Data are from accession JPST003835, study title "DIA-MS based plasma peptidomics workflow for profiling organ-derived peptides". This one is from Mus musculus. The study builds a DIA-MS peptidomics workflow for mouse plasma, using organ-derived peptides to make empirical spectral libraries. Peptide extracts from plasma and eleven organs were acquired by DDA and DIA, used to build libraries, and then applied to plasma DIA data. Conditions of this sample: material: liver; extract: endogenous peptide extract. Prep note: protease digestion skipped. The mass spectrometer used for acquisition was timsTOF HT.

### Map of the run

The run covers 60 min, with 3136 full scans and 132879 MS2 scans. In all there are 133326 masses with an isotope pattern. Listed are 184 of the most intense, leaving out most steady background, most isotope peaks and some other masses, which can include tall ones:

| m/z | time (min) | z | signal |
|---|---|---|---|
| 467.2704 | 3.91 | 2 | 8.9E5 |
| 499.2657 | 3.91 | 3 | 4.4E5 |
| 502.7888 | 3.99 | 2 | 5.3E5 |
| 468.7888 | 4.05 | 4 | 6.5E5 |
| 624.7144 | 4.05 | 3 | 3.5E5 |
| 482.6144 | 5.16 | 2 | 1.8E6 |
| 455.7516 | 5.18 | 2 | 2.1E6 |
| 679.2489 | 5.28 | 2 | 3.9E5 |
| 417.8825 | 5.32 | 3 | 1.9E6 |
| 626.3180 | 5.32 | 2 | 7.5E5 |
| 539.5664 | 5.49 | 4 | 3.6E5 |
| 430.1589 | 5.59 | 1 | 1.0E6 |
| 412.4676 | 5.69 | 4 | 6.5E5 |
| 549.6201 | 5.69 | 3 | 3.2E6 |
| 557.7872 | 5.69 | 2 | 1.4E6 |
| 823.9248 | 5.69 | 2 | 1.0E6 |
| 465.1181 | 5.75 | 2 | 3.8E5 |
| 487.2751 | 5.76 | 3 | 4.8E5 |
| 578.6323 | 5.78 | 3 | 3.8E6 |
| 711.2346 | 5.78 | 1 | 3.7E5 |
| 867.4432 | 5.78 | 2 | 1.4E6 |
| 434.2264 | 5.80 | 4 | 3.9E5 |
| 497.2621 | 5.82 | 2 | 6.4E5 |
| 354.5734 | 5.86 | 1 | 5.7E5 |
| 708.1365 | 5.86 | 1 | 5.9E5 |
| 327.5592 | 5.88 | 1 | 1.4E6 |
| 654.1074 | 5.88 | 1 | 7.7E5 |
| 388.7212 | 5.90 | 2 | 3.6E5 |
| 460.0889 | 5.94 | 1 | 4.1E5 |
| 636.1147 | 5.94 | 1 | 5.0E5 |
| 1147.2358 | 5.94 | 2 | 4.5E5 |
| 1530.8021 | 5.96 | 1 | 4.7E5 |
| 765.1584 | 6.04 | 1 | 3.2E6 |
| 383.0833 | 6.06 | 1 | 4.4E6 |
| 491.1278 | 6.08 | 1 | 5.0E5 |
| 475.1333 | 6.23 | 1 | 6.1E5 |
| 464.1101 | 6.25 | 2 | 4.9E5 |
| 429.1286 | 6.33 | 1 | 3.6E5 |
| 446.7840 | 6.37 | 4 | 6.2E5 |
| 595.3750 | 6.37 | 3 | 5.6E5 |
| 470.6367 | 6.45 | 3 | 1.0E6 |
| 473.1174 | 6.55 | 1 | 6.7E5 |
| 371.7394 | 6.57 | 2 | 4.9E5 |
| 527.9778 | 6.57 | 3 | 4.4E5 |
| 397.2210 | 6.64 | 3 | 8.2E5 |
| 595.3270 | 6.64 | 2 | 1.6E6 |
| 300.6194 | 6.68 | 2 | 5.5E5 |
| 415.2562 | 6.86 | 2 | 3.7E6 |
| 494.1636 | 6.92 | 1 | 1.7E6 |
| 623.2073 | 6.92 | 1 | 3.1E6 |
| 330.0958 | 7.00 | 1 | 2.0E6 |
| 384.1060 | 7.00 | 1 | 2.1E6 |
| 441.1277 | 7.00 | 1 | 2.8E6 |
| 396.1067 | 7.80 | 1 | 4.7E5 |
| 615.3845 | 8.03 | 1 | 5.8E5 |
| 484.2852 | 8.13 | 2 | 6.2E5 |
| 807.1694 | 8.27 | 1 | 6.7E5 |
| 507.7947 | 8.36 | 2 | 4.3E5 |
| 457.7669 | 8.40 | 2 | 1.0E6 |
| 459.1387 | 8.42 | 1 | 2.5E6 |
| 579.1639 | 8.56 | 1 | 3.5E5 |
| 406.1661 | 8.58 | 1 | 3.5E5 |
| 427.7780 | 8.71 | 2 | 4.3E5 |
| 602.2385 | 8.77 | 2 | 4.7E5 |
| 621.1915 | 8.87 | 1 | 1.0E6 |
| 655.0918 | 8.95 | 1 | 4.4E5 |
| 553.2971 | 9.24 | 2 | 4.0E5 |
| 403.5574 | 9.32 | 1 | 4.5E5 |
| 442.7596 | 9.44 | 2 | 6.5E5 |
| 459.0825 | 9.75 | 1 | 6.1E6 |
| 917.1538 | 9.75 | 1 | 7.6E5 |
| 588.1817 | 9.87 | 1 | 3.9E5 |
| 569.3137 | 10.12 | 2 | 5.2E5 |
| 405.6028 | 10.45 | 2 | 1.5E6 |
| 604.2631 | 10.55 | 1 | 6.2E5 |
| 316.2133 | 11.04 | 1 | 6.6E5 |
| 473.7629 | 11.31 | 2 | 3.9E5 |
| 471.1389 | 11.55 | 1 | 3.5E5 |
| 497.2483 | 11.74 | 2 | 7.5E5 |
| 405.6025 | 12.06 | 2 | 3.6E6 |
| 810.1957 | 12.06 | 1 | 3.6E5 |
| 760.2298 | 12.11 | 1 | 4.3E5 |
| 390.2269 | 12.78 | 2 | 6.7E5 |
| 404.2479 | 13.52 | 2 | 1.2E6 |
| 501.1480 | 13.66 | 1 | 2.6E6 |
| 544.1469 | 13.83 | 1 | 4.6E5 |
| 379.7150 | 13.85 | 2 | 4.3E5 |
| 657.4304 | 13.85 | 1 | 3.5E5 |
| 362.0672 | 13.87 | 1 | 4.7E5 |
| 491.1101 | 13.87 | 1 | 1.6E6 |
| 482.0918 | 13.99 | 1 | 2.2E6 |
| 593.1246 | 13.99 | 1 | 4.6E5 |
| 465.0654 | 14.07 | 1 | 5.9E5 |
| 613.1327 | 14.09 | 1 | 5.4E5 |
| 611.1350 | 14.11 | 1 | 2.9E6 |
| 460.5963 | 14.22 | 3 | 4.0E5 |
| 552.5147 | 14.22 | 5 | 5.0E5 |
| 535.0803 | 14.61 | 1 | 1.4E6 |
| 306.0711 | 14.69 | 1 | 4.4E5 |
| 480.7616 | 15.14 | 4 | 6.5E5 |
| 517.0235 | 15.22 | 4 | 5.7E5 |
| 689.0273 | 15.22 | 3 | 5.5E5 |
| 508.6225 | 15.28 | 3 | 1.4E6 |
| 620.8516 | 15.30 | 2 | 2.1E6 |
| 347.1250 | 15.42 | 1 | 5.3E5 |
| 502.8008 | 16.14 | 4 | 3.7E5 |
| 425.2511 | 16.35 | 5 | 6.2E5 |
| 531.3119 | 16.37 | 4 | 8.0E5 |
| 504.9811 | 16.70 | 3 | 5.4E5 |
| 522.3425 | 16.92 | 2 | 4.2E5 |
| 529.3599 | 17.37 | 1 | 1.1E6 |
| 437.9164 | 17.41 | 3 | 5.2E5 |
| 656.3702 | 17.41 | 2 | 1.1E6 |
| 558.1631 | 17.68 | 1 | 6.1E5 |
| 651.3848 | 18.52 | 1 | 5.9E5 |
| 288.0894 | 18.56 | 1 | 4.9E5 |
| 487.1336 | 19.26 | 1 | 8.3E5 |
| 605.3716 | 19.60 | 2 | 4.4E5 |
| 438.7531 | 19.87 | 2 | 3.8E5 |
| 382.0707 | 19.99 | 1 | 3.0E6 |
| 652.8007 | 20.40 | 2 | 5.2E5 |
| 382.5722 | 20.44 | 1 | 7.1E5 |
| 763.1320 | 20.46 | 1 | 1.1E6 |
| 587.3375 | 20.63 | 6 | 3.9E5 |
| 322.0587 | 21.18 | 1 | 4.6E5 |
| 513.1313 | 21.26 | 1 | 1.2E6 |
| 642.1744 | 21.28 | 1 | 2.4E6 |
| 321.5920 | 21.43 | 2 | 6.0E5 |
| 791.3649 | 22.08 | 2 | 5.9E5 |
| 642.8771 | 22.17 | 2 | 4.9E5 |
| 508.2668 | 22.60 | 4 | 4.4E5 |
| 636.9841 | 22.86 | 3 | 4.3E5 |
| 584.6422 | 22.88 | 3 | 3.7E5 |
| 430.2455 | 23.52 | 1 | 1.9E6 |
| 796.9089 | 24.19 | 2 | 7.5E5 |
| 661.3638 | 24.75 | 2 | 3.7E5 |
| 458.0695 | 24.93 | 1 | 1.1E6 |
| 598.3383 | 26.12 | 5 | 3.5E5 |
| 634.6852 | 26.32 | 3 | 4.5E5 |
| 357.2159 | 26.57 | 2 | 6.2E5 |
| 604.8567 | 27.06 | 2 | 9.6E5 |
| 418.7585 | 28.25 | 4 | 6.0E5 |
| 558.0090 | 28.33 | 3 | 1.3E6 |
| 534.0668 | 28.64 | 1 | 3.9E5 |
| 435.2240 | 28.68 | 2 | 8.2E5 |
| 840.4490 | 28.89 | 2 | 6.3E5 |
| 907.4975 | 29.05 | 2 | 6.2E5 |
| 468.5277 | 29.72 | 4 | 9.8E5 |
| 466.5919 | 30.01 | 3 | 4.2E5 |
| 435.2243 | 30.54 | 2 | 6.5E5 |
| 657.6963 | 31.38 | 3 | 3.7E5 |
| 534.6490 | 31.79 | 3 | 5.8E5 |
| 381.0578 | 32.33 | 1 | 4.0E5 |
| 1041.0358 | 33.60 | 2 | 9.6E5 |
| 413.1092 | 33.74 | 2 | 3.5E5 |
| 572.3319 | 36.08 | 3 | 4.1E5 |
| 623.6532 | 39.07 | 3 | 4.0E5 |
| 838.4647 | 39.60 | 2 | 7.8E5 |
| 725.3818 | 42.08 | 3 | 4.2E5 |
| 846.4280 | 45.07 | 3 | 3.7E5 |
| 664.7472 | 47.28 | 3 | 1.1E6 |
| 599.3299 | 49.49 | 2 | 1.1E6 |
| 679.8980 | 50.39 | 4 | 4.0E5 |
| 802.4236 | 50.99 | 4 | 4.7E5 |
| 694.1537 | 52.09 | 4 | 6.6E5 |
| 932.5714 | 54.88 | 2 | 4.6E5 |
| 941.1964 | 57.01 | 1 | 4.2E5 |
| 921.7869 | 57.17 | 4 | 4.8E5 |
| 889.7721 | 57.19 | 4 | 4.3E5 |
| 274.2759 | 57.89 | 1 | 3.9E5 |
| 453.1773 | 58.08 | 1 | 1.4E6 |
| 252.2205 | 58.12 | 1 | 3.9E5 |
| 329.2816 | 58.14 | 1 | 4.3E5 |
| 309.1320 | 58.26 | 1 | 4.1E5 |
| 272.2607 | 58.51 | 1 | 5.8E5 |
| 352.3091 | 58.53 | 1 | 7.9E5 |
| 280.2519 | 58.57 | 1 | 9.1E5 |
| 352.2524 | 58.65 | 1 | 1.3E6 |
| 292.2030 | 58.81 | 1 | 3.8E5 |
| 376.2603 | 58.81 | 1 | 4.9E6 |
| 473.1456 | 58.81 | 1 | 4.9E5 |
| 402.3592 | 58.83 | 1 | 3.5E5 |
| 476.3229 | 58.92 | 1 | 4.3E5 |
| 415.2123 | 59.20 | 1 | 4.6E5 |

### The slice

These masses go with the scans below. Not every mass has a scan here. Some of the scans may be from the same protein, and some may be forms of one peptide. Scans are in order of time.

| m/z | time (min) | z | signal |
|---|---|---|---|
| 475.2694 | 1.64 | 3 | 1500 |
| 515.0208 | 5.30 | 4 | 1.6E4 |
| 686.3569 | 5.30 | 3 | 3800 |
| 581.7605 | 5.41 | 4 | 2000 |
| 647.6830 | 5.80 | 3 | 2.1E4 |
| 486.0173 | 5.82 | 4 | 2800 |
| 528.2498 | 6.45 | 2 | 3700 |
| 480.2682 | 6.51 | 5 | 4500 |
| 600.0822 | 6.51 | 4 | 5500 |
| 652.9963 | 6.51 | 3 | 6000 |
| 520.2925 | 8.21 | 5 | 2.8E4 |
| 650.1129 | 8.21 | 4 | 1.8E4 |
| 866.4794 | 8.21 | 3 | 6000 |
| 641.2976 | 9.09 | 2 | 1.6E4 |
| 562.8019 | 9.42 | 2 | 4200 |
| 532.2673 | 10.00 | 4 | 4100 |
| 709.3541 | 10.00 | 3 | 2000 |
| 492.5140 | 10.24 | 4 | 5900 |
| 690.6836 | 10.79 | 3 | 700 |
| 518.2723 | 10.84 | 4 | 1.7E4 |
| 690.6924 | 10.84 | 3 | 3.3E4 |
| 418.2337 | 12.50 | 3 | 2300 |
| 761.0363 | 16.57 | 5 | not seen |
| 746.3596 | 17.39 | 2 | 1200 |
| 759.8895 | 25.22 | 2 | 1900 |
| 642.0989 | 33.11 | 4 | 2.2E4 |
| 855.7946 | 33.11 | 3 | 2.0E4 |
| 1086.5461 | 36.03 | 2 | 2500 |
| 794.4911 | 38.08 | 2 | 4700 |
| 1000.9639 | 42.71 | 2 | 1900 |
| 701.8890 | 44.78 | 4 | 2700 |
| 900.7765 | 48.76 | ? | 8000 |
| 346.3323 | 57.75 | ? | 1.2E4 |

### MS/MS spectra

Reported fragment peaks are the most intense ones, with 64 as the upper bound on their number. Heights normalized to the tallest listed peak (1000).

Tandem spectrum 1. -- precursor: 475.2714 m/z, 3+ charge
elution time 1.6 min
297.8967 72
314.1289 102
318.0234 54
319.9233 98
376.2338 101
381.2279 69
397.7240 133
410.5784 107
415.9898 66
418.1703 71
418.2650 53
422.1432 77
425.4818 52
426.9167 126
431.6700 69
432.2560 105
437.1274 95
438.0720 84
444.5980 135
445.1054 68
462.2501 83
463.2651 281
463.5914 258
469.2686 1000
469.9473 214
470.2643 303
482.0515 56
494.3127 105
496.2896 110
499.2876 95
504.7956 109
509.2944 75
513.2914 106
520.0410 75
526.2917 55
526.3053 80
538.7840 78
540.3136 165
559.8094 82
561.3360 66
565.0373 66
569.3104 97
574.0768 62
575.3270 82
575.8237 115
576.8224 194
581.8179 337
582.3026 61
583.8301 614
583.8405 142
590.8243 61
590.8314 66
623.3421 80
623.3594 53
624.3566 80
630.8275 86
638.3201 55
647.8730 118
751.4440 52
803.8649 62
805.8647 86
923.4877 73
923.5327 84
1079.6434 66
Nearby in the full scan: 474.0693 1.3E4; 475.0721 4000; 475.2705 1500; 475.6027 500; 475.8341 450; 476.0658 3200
Matches: {"EKSAKEKELHPK": "near certain, 99%"}
From: NADH dehydrogenase [ubiquinone] flavoprotein 3, mitochondrial (Ndufv3, Q8BK30)
Fragment assignments: {"381.2279": "y3", "494.3127": "y4", "623.3594": "y5", "751.4440": "y6", "376.2338": "y6^2", "504.7956": "y8^2", "540.3136": "y9^2", "583.8301": "y10^2", "647.8730": "y11^2", "432.2560": "y11^3", "590.8243": "b10^2", "496.2896": "y8-NH3^2", "575.3270": "y10-NH3^2", "526.2917": "b5-H2O", "513.2914": "b9-H2O^2", "581.8179": "b10-H2O^2", "582.3026": "b10-NH3^2", "630.8275": "b11-NH3^2", "469.2686": "precursor-H2O^3", "575.8237": "y10-NH3^2 M+1"}

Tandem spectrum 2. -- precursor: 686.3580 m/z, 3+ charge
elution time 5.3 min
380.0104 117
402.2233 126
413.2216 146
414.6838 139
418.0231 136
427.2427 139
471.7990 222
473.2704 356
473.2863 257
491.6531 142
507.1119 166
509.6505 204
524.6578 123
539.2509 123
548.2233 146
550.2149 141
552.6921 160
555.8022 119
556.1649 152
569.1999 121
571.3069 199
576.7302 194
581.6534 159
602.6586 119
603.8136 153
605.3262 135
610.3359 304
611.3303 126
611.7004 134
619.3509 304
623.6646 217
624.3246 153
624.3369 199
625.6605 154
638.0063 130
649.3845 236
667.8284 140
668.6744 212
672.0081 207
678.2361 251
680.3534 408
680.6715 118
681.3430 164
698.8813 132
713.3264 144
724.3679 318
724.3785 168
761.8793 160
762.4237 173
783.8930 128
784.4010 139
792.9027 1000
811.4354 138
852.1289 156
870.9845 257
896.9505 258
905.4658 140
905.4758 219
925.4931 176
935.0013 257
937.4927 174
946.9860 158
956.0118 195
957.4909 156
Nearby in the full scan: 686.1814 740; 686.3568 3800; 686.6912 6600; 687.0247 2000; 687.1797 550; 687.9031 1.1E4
Matches: {"STESEKSAKEKELHPKTQ": "near certain, 99%"}
From: NADH dehydrogenase [ubiquinone] flavoprotein 3, mitochondrial (Ndufv3, Q8BK30)
Fragment assignments: {"473.2704": "y4", "610.3359": "y5", "619.3509": "y10^2", "762.4237": "y13^2", "935.0013": "y16^2", "623.6646": "y16^3", "539.2509": "b10^2", "667.8284": "b12^2", "724.3679": "b13^2", "792.9027": "b14^2", "905.4658": "b16^2", "956.0118": "b17^2", "783.8930": "b14-H2O^2", "896.9505": "b16-NH3^2", "946.9860": "b17-H2O^2", "680.3534": "precursor-H2O^3", "680.6715": "precursor-NH3^3", "784.4010": "b14-H2O^2 M+1"}

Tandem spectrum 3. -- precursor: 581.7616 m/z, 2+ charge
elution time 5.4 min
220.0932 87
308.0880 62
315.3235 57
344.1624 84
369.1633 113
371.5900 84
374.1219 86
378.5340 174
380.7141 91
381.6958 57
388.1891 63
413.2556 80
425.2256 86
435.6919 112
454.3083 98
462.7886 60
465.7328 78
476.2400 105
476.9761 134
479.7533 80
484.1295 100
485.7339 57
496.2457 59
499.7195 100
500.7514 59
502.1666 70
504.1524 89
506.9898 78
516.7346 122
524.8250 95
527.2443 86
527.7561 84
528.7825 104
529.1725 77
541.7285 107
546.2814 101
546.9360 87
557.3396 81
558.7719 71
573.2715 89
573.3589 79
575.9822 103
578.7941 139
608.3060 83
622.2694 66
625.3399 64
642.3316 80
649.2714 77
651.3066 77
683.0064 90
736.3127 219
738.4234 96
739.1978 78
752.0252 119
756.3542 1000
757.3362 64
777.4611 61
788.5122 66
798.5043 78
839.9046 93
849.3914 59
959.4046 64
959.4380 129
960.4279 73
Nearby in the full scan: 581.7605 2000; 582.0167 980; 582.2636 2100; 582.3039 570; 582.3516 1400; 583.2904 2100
Matches: not identified

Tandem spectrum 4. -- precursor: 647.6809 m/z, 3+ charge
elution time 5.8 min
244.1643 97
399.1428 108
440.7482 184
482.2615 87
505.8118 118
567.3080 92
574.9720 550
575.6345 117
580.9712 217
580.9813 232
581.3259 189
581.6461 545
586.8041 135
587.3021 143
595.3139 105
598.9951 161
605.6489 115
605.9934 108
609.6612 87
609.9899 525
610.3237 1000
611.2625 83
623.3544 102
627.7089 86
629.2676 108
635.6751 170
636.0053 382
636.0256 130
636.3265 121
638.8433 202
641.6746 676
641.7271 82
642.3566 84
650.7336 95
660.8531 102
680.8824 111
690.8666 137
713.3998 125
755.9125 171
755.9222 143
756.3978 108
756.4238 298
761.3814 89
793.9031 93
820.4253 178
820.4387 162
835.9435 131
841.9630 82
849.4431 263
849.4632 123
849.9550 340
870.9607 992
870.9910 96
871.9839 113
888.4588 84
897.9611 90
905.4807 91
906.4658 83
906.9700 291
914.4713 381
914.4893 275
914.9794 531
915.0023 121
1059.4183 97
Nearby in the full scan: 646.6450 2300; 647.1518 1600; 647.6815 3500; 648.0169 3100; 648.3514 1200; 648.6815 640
Matches: {"LSTESEKSAKEKELHPK": "near certain, 99%"}
From: NADH dehydrogenase [ubiquinone] flavoprotein 3, mitochondrial (Ndufv3, Q8BK30)
Fragment assignments: {"244.1643": "y2", "623.3544": "y5", "440.7482": "y7^2", "755.9125": "y13^2", "820.4387": "y14^2", "870.9607": "y15^2", "914.4713": "y16^2", "609.9899": "y16^3", "849.4431": "b15^2", "897.9611": "b16^2", "905.4807": "y16-H2O^2", "629.2676": "b6-H2O", "586.8041": "b11-H2O^2", "641.6746": "precursor-H2O^3", "587.3021": "b11-H2O^2 M+1", "610.3237": "y16^3 M+1", "914.9794": "y16^2 M+1"}

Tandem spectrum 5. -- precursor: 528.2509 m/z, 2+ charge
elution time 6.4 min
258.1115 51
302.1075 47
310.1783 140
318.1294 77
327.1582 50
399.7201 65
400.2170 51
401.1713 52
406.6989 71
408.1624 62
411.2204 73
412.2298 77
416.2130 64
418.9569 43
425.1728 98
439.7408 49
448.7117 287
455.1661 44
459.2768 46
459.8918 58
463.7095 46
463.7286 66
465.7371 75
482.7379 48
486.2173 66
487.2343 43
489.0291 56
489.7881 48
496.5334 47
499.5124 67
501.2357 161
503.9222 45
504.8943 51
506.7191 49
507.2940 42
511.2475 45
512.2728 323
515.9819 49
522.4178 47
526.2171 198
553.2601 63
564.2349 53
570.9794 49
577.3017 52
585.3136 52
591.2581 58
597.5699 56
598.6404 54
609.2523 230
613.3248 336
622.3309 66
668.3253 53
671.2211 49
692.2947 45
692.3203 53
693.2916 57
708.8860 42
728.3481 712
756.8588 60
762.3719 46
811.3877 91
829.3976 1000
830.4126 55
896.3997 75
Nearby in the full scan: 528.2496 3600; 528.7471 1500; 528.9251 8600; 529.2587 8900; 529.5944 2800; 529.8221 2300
Matches: {"EPTDTTTYK": "near certain, 99%"}
From: NADH dehydrogenase [ubiquinone] flavoprotein 3, mitochondrial (Ndufv3, Q8BK30)
Fragment assignments: {"310.1783": "y2", "512.2728": "y4", "613.3248": "y5", "728.3481": "y6", "829.3976": "y7", "463.7286": "y8^2", "811.3877": "y7-H2O", "425.1728": "b4-H2O", "526.2171": "b5-H2O", "318.1294": "int TDT"}

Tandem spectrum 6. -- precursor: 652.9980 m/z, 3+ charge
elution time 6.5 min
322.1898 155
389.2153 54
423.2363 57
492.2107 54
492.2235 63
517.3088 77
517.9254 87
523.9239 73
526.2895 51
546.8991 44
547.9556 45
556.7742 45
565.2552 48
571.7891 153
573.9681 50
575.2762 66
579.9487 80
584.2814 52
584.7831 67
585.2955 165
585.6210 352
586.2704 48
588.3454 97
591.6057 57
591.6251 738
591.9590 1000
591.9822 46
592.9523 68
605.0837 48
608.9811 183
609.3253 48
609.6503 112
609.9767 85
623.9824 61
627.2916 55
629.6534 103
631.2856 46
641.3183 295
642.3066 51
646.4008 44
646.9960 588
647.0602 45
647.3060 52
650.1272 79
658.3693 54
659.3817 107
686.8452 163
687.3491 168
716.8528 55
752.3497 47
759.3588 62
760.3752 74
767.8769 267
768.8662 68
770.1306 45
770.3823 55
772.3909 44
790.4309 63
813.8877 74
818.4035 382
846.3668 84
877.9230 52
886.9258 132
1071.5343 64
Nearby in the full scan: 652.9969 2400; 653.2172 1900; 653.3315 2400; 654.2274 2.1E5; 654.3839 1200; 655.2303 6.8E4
Matches: {"AIHTYTQAGSHMAAKGKAN": "near certain, 99%"}
From: Catalase (Cat, P24270)
Fragment assignments: {"389.2153": "y4", "517.3088": "y5", "588.3454": "y6", "659.3817": "y7", "790.4309": "y8", "1071.5343": "y11", "571.7891": "y12^2", "767.8769": "y15^2", "818.4035": "y16^2", "886.9258": "y17^2", "591.6251": "y17^3", "322.1898": "b3", "423.2363": "b4", "687.3491": "b6", "584.2814": "b11^2", "759.3588": "y15-NH3^2", "877.9230": "y17-H2O^2", "575.2762": "b11-H2O^2", "646.9960": "precursor-H2O^3", "584.7831": "b11^2 M+1", "591.9590": "y17^3 M+1"}

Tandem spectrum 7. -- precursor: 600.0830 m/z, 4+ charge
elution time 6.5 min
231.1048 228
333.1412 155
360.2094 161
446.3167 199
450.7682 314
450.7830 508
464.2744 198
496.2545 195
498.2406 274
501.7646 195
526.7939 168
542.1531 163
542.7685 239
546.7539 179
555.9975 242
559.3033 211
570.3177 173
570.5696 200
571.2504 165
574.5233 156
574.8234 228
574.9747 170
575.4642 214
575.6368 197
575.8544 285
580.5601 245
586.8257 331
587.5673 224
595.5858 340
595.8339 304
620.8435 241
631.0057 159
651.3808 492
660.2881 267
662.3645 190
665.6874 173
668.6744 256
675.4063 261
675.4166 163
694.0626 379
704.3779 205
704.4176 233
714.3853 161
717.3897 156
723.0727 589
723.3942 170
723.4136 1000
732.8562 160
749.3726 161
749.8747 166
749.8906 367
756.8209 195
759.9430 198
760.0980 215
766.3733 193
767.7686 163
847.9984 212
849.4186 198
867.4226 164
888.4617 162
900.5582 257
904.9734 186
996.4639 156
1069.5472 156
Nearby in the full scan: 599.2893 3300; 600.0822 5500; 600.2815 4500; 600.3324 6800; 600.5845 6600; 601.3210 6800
Matches: {"TESEKSAKEKELHPKTQSVLK": "very likely, 90%"}
From: NADH dehydrogenase [ubiquinone] flavoprotein 3, mitochondrial (Ndufv3, Q8BK30)
Fragment assignments: {"675.4063": "y6", "900.5582": "y8", "450.7830": "y8^2", "575.8544": "y10^2", "704.4176": "y12^2", "694.0626": "y18^3", "723.0727": "y19^3", "749.3726": "b13^2", "574.9747": "b15^3", "1069.5472": "b19^2", "759.9430": "y13-H2O^2", "595.5858": "precursor-H2O^4", "595.8339": "precursor-NH3^4", "723.4136": "y19^3 M+1", "749.8747": "b13^2 M+1"}

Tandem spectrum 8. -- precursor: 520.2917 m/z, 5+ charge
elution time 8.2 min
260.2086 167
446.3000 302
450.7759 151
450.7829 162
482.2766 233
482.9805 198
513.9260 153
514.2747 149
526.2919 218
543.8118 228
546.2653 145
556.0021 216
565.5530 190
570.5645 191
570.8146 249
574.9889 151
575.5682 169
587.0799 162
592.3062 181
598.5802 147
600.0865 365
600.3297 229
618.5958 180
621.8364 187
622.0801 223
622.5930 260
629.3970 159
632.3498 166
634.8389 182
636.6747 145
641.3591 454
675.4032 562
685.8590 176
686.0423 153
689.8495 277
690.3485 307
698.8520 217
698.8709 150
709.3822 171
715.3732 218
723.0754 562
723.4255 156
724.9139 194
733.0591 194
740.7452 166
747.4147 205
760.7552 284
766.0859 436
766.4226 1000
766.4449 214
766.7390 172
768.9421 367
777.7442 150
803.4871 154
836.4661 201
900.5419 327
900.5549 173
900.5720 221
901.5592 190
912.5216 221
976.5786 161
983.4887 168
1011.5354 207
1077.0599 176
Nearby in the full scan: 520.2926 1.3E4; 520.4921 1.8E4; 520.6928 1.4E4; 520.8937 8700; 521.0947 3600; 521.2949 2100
Against scan 7, this peptide measures about 200.12 Da heavier. Recurring here: scan 7's y6, y8, y8^2 and y19^3.
Matches: {"LSTESEKSAKEKELHPKTQSVLK": "very likely, 90%"}
From: NADH dehydrogenase [ubiquinone] flavoprotein 3, mitochondrial (Ndufv3, Q8BK30)
Fragment assignments: {"446.3000": "y4", "675.4032": "y6", "803.4871": "y7", "900.5549": "y8", "450.7759": "y8^2", "768.9421": "y13^2", "723.0754": "y19^3", "766.0859": "y20^3", "715.3732": "b13-H2O^2", "766.4226": "y20^3 M+1", "901.5592": "y8 M+1"}

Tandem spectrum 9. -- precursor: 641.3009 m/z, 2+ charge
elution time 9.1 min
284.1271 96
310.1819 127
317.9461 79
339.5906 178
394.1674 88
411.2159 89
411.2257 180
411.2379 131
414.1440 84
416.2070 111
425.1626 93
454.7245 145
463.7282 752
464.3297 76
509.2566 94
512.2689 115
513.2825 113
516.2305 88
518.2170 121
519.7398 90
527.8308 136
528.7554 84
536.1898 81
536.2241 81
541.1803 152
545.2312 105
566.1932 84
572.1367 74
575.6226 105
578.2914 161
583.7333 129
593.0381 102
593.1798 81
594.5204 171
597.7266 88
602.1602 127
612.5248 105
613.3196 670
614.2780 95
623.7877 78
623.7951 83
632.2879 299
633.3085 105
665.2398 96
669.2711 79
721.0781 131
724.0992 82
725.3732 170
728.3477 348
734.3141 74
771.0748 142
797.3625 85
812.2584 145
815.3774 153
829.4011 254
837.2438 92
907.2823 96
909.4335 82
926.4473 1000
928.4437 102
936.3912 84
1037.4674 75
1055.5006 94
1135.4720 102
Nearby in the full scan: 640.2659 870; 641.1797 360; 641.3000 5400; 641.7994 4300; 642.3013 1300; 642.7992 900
Relative to scan 5, the neutral mass is about 226.10 Da heavier. The peaks in common include scan 5's y2, y4, y5, y6, y7 and y8^2.
Matches: {"EPEPTDTTTYK": "near certain, 99%"}
From: NADH dehydrogenase [ubiquinone] flavoprotein 3, mitochondrial (Ndufv3, Q8BK30)
Fragment assignments: {"310.1819": "y2", "411.2257": "y3", "512.2689": "y4", "613.3196": "y5", "728.3477": "y6", "829.4011": "y7", "926.4473": "y8", "463.7282": "y8^2", "1055.5006": "y9", "669.2711": "b6", "1135.4720": "b10", "909.4335": "y8-NH3", "454.7245": "y8-H2O^2", "1037.4674": "y9-H2O", "519.7398": "y9-NH3^2", "632.2879": "precursor-H2O^2", "516.2305": "int PTDTT"}

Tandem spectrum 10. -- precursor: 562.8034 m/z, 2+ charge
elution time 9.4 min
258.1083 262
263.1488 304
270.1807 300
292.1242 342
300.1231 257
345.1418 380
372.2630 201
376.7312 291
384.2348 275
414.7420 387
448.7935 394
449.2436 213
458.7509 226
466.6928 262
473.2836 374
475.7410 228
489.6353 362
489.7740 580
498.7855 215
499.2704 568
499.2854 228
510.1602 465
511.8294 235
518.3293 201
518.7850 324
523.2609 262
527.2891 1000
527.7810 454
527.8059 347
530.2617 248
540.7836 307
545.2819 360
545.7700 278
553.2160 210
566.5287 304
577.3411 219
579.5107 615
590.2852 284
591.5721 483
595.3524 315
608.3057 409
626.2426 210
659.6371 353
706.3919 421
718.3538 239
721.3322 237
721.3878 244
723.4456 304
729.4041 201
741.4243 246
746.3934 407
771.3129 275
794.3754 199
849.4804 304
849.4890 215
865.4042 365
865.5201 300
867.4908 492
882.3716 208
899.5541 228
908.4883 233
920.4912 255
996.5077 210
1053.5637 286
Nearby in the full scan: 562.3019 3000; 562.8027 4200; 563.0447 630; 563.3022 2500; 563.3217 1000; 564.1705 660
Matches: {"AGESGKSTFLK": "near certain, 99%"}
From: Guanine nucleotide-binding protein subunit alpha-12 (Gna12, P27600) (or a close relative)
Fragment assignments: {"595.3524": "y5", "723.4456": "y6", "867.4908": "y8", "1053.5637": "y10", "527.2891": "y10^2", "258.1083": "b3", "345.1418": "b4", "530.2617": "b6", "718.3538": "b8", "865.4042": "b9", "577.3411": "y5-H2O", "849.4804": "y8-H2O", "489.7740": "y9-H2O^2", "449.2436": "int STFL"}

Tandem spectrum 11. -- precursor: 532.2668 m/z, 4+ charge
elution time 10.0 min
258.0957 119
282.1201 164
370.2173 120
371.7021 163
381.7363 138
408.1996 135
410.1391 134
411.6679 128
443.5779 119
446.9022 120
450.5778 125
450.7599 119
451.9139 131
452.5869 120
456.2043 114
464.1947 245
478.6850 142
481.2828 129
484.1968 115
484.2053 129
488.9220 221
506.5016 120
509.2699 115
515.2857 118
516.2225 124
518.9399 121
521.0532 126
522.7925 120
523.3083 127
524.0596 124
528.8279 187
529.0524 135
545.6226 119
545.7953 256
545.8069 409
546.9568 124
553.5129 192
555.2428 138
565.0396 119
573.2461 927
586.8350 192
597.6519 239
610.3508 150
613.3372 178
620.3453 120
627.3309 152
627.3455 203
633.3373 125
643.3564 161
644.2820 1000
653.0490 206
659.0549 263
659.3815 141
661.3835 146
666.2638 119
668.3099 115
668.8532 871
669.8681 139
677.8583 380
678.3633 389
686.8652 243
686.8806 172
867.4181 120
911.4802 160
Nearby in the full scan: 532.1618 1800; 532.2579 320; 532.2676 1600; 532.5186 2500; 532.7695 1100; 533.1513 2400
Matches: {"AEKPKNAIHTYTQAGSHMAA": "very likely, 90%"}
From: Catalase (Cat, P24270)
Fragment assignments: {"516.2225": "y5", "573.2461": "y6", "644.2820": "y7", "545.8069": "b10^2", "627.3309": "b11^2", "677.8583": "b12^2", "668.8532": "b12-H2O^2", "282.1201": "int GSH", "678.3633": "b12^2 M+1"}

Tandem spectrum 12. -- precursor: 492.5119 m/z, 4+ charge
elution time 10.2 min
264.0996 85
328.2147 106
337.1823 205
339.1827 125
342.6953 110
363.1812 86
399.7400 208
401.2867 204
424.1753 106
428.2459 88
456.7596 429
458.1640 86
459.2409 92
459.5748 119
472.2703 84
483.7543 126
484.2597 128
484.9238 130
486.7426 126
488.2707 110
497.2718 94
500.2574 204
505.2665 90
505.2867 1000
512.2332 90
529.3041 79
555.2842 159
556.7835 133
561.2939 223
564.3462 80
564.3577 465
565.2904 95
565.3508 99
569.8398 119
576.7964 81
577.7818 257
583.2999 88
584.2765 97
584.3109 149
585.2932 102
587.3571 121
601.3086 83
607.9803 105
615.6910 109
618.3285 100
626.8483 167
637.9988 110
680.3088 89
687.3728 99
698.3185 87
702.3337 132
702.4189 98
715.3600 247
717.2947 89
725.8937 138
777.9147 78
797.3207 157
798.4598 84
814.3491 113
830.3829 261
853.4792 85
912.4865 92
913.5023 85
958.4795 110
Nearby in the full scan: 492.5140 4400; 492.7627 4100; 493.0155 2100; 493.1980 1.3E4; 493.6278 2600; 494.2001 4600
Matches: {"GARASGTNDKPGGPHYILR": "near certain, 99%"}
From: Delta-1-pyrroline-5-carboxylate dehydrogenase, mitochondrial (Aldh4a1, Q8CHT0)
Fragment assignments: {"401.2867": "y3", "564.3462": "y4", "798.4598": "y6", "399.7400": "y6^2", "428.2459": "y7^2", "456.7596": "y8^2", "505.2867": "y9^2", "626.8483": "y11^2", "500.2574": "b6", "601.3086": "b7", "715.3600": "b8", "830.3829": "b9", "958.4795": "b10", "556.7835": "b12^2", "585.2932": "b13^2", "702.3337": "b15^2", "342.6953": "y5-NH3^2", "618.3285": "y11-NH3^2", "725.8937": "y13-NH3^2", "339.1827": "b4-NH3", "583.2999": "b7-H2O", "584.2765": "b7-NH3", "698.3185": "b8-NH3"}

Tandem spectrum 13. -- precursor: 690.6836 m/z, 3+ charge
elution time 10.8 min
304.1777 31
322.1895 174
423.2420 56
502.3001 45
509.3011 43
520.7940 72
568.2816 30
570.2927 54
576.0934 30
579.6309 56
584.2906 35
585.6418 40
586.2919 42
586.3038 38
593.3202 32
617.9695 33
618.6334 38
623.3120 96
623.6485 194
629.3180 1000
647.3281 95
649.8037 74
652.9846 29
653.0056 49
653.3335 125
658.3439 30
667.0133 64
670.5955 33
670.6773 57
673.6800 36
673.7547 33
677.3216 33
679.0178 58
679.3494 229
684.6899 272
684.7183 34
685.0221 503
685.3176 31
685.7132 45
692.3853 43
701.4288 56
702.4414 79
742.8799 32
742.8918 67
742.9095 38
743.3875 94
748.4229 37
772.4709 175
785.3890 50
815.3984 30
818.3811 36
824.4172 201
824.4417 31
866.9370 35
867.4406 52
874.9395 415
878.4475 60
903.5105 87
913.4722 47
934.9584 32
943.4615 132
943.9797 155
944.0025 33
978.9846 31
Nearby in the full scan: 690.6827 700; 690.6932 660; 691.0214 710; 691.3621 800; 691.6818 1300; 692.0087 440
Relative to scan 6, the neutral mass is about 113.06 Da heavier. The peaks in common include scan 6's b3, b4 and b11^2. Shifted by that mass, divided by the ion's charge: scan 6's y15^2 to 824.4172 (y16^2 here), y16^2 to 874.9395 (y17^2 here), y17^3 to 629.3180 (y18^3 here).
Matches: {"AIHTYTQAGSHMAAKGKANL": "very likely, 90%"}
From: Catalase (Cat, P24270)
Fragment assignments: {"502.3001": "y5", "701.4288": "y7", "772.4709": "y8", "903.5105": "y9", "520.7940": "y10^2", "742.8799": "y15^2", "824.4172": "y16^2", "874.9395": "y17^2", "629.3180": "y18^3", "667.0133": "y19^3", "322.1895": "b3", "423.2420": "b4", "586.3038": "b5", "815.3984": "b7", "943.4615": "b9", "584.2906": "b11^2", "649.8037": "b12^2", "685.3176": "b13^2", "934.9584": "y18-NH3^2", "304.1777": "b3-H2O", "568.2816": "b5-H2O", "684.6899": "precursor-H2O^3", "685.0221": "precursor-NH3^3"}

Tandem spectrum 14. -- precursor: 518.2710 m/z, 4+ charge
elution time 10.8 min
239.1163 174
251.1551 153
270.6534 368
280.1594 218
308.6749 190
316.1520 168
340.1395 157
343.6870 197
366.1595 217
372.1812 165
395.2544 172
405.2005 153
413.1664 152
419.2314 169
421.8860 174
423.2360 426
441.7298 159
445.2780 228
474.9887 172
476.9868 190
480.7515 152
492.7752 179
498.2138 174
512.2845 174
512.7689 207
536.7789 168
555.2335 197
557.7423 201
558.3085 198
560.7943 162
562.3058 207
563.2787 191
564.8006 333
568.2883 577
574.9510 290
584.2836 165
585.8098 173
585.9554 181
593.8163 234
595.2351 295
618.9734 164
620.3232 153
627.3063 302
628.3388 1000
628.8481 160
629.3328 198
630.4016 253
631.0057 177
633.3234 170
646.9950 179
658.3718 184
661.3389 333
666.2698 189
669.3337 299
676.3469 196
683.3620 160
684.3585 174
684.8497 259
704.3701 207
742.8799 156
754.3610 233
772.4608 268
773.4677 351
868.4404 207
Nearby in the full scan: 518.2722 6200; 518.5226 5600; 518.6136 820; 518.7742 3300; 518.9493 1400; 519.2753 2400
Same neutral mass as scan 13, at another charge and at about the same time. Recurring here: that scan's b4, b11^2, y8 and y15^2.
Matches: {"AIHTYTQAGSHMAAKGKANL": "very likely, 90%"}
From: Catalase (Cat, P24270)
Fragment assignments: {"445.2780": "y4", "630.4016": "y6", "772.4608": "y8", "628.3388": "y13^2", "419.2314": "y13^3", "742.8799": "y15^2", "423.2360": "b4", "584.2836": "b11^2", "646.9950": "b19^3", "683.3620": "y14-H2O^2", "568.2883": "b5-H2O", "669.3337": "b6-H2O", "868.4404": "b8-H2O"}

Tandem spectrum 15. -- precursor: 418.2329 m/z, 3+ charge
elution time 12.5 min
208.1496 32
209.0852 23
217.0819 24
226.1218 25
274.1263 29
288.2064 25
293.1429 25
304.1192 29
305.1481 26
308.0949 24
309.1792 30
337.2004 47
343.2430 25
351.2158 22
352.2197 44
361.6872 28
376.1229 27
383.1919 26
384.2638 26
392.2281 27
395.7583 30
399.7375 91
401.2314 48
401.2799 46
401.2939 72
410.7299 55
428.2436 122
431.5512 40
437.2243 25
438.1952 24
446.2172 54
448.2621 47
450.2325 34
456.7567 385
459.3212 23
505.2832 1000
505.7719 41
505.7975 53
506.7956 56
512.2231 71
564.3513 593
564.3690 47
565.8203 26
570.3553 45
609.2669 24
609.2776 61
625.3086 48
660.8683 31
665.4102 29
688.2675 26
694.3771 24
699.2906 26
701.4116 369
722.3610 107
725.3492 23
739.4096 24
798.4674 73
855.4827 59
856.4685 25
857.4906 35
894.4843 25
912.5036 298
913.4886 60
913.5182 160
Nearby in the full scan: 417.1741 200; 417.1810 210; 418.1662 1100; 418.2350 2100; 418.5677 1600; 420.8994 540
Against scan 12, this peptide measures about 714.34 Da lighter. Shared peaks include scan 12's y3, y4, y6, y6^2, y7^2, y8^2 and y9^2.
Matches: {"DKPGGPHYILR": "near certain, 99%"}
From: Delta-1-pyrroline-5-carboxylate dehydrogenase, mitochondrial (Aldh4a1, Q8CHT0)
Fragment assignments: {"288.2064": "y2", "401.2939": "y3", "564.3513": "y4", "701.4116": "y5", "798.4674": "y6", "399.7375": "y6^2", "855.4827": "y7", "428.2436": "y7^2", "912.5036": "y8", "456.7567": "y8^2", "505.2832": "y9^2", "384.2638": "y3-NH3", "226.1218": "b2-H2O", "438.1952": "b5-NH3", "446.2172": "int PGGPH", "609.2776": "int PGGPHY"}

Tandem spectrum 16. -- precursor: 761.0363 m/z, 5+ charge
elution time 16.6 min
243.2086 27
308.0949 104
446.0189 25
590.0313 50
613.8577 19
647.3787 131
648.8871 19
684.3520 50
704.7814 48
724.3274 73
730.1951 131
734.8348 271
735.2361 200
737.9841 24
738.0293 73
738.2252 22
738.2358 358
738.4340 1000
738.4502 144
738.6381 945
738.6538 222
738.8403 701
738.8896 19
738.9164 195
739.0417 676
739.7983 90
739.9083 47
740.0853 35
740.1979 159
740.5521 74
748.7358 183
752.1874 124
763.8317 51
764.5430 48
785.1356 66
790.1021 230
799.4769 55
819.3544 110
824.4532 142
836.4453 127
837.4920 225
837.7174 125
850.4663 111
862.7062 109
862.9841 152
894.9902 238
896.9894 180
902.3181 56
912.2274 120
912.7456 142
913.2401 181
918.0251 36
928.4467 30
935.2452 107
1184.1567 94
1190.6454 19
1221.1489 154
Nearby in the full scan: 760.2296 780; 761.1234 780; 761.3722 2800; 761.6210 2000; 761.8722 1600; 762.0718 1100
Matches: unassigned

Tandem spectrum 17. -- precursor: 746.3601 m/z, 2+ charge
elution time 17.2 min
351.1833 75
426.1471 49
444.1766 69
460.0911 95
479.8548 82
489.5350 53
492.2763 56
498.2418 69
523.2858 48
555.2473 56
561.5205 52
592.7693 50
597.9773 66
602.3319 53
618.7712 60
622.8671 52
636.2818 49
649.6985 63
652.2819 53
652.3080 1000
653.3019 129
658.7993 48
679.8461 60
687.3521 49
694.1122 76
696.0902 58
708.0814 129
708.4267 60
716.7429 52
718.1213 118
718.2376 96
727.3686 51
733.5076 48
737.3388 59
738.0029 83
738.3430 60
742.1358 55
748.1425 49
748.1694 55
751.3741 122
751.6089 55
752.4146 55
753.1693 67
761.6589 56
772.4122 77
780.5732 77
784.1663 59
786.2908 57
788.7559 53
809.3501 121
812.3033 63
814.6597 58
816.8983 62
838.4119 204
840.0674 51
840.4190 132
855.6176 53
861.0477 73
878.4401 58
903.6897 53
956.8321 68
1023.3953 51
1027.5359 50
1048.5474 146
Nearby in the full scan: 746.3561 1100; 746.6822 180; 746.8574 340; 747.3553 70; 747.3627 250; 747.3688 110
Matches: {"EGEQPISVPPSTNH": "very likely, 90%"}
From: Delta-1-pyrroline-5-carboxylate dehydrogenase, mitochondrial (Aldh4a1, Q8CHT0)
Fragment assignments: {"555.2473": "y5", "652.3080": "y6", "751.3741": "y7", "838.4119": "y8", "1048.5474": "y10", "444.1766": "b4", "840.4190": "b8", "737.3388": "precursor-H2O^2"}

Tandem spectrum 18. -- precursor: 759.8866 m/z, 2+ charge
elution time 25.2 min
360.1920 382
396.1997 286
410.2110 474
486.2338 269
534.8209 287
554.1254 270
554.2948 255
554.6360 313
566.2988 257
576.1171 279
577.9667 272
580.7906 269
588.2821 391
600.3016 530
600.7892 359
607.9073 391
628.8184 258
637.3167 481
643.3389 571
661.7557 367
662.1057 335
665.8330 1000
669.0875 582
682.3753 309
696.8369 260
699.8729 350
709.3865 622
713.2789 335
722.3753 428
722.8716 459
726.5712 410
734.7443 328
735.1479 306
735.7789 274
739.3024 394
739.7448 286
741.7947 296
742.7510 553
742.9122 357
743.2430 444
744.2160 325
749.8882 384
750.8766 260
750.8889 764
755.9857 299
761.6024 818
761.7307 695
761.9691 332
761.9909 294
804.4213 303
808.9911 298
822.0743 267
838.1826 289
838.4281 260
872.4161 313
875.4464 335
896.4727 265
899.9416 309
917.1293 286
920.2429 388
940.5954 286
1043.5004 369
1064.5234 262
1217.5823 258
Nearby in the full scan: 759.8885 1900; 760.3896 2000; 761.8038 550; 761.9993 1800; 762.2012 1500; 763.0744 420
Matches: {"SFLKGGGGGGGGGGLGGGLG": "very likely, 90%"}
From: Calpain small subunit 1 (Capns1, O88456)
Fragment assignments: {"360.1920": "y5", "872.4161": "y13", "1043.5004": "y16", "875.4464": "b11", "637.3167": "b17^2", "665.8330": "b18^2", "722.3753": "b19^2", "486.2338": "b13-H2O^2", "600.3016": "b16-NH3^2", "628.8184": "b17-NH3^2", "750.8766": "precursor-H2O^2", "722.8716": "b19^2 M+1"}

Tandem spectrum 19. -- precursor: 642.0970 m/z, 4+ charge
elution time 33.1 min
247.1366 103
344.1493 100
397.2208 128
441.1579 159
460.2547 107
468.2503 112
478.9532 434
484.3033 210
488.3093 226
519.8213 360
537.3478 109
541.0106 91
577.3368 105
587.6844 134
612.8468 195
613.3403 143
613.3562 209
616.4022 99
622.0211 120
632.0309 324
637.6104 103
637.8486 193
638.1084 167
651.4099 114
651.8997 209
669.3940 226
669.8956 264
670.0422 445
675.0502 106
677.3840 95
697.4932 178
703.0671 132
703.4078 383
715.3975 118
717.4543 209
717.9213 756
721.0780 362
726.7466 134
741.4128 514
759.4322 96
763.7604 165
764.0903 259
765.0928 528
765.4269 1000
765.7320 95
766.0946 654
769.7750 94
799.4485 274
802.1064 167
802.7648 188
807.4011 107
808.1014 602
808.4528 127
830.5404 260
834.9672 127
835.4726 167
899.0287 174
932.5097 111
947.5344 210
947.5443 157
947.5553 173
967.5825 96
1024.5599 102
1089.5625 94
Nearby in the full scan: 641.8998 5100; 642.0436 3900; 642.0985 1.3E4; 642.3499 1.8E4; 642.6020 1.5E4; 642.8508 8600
Matches: {"(+42.01)-TEADVNPKAYPLADAHLTKKLLD": "near certain, 99%"}
From: NHP2-like protein 1 (Snu13, Q9D0T1)
Fragment assignments: {"488.3093": "y4", "616.4022": "y5", "717.4543": "y6", "830.5404": "y7", "967.5825": "y8", "484.3033": "y8^2", "519.8213": "y9^2", "577.3368": "y10^2", "612.8468": "y11^2", "669.3940": "y12^2", "717.9213": "y13^2", "478.9532": "y13^3", "799.4485": "y14^2", "834.9672": "y15^2", "899.0287": "y16^2", "947.5443": "y17^2", "632.0309": "y17^3", "670.0422": "y18^3", "703.0671": "y19^3", "741.4128": "y20^3", "765.0928": "y21^3", "808.1014": "y22^3", "344.1493": "b3", "441.1579": "b4-H2O", "637.8486": "precursor-NH3^4", "460.2547": "int PKAY", "669.8956": "y12^2 M+1", "765.4269": "y21^3 M+1", "835.4726": "y15^2 M+1"}

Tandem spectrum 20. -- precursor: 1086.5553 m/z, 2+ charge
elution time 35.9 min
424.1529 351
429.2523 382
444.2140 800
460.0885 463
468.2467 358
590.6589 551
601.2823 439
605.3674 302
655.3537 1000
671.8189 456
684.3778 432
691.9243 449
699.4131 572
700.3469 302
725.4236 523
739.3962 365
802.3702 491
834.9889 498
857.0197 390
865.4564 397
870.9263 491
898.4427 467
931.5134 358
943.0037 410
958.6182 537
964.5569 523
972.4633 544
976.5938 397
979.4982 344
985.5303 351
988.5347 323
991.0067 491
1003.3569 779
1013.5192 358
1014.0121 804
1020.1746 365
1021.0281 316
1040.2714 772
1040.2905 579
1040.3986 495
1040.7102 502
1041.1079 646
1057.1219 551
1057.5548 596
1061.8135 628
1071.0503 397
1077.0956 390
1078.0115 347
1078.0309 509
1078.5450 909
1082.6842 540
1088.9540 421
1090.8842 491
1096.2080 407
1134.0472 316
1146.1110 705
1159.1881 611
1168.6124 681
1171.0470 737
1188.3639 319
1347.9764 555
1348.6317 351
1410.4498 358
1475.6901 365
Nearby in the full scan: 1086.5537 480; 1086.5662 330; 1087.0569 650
Matches: {"VTNEPILAFSQGSPERDALQ": "toss-up, 55%", "something else": "toss-up, 45%"}
From: Delta-1-pyrroline-5-carboxylate dehydrogenase, mitochondrial (Aldh4a1, Q8CHT0), if the peptide is right
Fragment assignments: {"972.4633": "y9", "444.2140": "b4", "985.5303": "b9", "1013.5192": "b19^2", "898.4427": "y8-NH3", "1078.0309": "precursor-NH3^2", "1014.0121": "b19^2 M+1"}

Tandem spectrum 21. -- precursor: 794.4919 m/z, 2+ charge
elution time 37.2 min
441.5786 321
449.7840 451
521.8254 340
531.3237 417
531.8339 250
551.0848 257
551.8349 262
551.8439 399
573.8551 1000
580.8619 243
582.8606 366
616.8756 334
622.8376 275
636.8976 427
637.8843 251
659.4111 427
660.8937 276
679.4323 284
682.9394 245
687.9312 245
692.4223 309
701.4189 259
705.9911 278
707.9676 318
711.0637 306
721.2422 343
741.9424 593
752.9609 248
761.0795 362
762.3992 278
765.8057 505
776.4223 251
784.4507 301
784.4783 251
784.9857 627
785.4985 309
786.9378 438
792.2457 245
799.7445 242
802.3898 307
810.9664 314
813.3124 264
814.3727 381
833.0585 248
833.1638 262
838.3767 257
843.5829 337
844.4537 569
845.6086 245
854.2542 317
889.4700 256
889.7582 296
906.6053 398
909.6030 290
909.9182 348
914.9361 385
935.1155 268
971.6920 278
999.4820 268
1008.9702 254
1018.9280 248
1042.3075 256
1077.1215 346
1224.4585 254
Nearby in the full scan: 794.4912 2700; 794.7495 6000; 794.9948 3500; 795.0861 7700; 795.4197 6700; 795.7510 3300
Matches: unidentified

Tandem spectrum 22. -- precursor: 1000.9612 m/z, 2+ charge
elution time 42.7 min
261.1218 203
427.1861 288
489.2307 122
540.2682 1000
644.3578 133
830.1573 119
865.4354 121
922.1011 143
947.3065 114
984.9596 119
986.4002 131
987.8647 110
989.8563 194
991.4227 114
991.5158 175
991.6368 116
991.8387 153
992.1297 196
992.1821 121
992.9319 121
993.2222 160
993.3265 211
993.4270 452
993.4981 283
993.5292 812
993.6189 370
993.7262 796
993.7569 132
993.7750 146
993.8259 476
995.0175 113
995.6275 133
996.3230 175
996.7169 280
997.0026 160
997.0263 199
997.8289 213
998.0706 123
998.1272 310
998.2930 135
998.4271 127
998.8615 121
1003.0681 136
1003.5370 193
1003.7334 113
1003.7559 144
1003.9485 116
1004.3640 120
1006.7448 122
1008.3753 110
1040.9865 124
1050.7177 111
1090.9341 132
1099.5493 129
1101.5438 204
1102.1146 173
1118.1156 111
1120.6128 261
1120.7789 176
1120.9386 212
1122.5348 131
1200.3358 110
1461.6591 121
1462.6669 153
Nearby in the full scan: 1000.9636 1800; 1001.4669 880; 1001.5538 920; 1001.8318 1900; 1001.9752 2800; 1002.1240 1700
Matches: {"DPDVLPDLQEENFDINQ": "very likely, 90%"}
From: 2-oxoglutarate dehydrogenase complex component E1 (Ogdh, Q60597)
Fragment assignments: {"261.1218": "y2", "489.2307": "y4", "1461.6591": "y12", "427.1861": "b4", "540.2682": "b5", "865.4354": "b8", "993.4981": "b9", "1122.5348": "b10", "991.4227": "y8-NH3", "1462.6669": "y12 M+1"}

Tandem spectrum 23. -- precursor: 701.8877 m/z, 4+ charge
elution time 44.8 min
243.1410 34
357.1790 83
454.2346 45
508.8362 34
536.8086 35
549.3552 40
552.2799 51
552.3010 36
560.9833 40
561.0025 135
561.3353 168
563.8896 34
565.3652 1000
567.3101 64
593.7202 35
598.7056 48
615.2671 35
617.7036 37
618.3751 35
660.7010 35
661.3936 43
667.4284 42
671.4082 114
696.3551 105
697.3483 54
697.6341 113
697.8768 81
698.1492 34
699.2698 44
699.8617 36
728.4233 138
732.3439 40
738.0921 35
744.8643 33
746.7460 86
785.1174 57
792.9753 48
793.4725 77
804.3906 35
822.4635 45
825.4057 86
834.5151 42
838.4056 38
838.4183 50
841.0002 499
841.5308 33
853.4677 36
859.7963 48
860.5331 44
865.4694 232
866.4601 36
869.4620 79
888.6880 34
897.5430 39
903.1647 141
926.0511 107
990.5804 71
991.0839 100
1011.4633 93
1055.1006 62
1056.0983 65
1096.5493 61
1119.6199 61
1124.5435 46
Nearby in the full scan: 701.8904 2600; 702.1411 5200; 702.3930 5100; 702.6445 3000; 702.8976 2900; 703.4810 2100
Matches: {"PLENLEEEGLPKNPDLRIAQLRFL": "near certain, 99%"}
From: 26S proteasome non-ATPase regulatory subunit 6 (Psmd6, Q99JI4)
Fragment assignments: {"860.5331": "y7", "565.3652": "y9^2", "671.4082": "y11^2", "728.4233": "y12^2", "841.0002": "y14^2", "561.0025": "y14^3", "897.5430": "y15^2", "598.7056": "y15^3", "926.0511": "y16^2", "617.7036": "y16^3", "990.5804": "y17^2", "1055.1006": "y18^2", "1119.6199": "y19^2", "746.7460": "y19^3", "822.4635": "y21^3", "865.4694": "y22^3", "903.1647": "y23^3", "454.2346": "b4", "567.3101": "b5", "696.3551": "b6", "825.4057": "b7", "1011.4633": "b9", "1124.5435": "b10", "838.4183": "b15^2", "1096.5493": "a10", "697.6341": "precursor-NH3^4", "357.1790": "int LEN", "552.2799": "int PKNPD", "561.3353": "y14^3 M+1", "991.0839": "y17^2 M+1"}

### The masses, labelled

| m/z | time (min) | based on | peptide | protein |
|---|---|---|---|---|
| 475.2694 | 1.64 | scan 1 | EKSAKEKELHPK | Ndufv3 |
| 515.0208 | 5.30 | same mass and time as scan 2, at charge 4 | STESEKSAKEKELHPKTQ | Ndufv3 |
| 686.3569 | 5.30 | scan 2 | STESEKSAKEKELHPKTQ | Ndufv3 |
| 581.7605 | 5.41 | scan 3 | unknown | - |
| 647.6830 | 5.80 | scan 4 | LSTESEKSAKEKELHPK | Ndufv3 |
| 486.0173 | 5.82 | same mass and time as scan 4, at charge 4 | LSTESEKSAKEKELHPK | Ndufv3 |
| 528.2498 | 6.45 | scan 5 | EPTDTTTYK | Ndufv3 |
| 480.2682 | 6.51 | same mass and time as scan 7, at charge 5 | TESEKSAKEKELHPKTQSVLK | Ndufv3 |
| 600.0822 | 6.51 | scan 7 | TESEKSAKEKELHPKTQSVLK | Ndufv3 |
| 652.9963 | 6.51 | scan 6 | AIHTYTQAGSHMAAKGKAN | Cat |
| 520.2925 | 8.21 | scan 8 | LSTESEKSAKEKELHPKTQSVLK | Ndufv3 |
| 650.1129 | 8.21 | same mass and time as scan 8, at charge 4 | LSTESEKSAKEKELHPKTQSVLK | Ndufv3 |
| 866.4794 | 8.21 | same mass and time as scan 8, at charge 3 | LSTESEKSAKEKELHPKTQSVLK | Ndufv3 |
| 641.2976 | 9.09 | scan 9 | EPEPTDTTTYK | Ndufv3 |
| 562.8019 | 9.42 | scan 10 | AGESGKSTFLK | Gna12 (or a close relative) |
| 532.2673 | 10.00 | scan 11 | AEKPKNAIHTYTQAGSHMAA | Cat |
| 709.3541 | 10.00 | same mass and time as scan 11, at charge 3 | AEKPKNAIHTYTQAGSHMAA | Cat |
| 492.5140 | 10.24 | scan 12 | GARASGTNDKPGGPHYILR | Aldh4a1 |
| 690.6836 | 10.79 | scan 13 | AIHTYTQAGSHMAAKGKANL | Cat |
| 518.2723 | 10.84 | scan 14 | AIHTYTQAGSHMAAKGKANL | Cat |
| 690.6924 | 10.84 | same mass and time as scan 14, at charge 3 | AIHTYTQAGSHMAAKGKANL | Cat |
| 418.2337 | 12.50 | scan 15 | DKPGGPHYILR | Aldh4a1 |
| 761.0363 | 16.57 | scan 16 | unknown | - |
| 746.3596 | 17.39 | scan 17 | EGEQPISVPPSTNH | Aldh4a1 |
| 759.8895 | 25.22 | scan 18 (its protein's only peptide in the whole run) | SFLKGGGGGGGGGGLGGGLG | Capns1 (rests on one peptide) |
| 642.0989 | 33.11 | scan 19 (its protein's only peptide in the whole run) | (+42.01)-TEADVNPKAYPLADAHLTKKLLD | Snu13 (rests on one peptide) |
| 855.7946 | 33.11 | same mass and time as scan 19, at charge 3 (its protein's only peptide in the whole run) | (+42.01)-TEADVNPKAYPLADAHLTKKLLD | Snu13 (rests on one peptide) |
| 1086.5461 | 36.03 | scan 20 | VTNEPILAFSQGSPERDALQ (uncertain) | Aldh4a1, if the peptide is right |
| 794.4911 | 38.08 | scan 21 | unknown | - |
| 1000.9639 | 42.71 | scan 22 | DPDVLPDLQEENFDINQ | Ogdh |
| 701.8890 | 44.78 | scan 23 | PLENLEEEGLPKNPDLRIAQLRFL | Psmd6 |
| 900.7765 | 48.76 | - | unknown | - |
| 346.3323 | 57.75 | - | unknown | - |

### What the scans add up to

- Scans 1, 2, 4, 5, 7, 8 and 9: 7 peptides of NADH dehydrogenase [ubiquinone] flavoprotein 3, mitochondrial (Ndufv3, Q8BK30). These scans cover residues 35-68 of its 104 residues.
- Scans 6, 11, 13 and 14: 3 peptides of Catalase (Cat, P24270). These scans cover residues 502-527 of its 527 residues.
- Scans 12, 15 and 17: 3 peptides of Delta-1-pyrroline-5-carboxylate dehydrogenase, mitochondrial (Aldh4a1, Q8CHT0). These scans cover residues 180-193 and 521-539 of its 562 residues. Scan 20 may belong here too.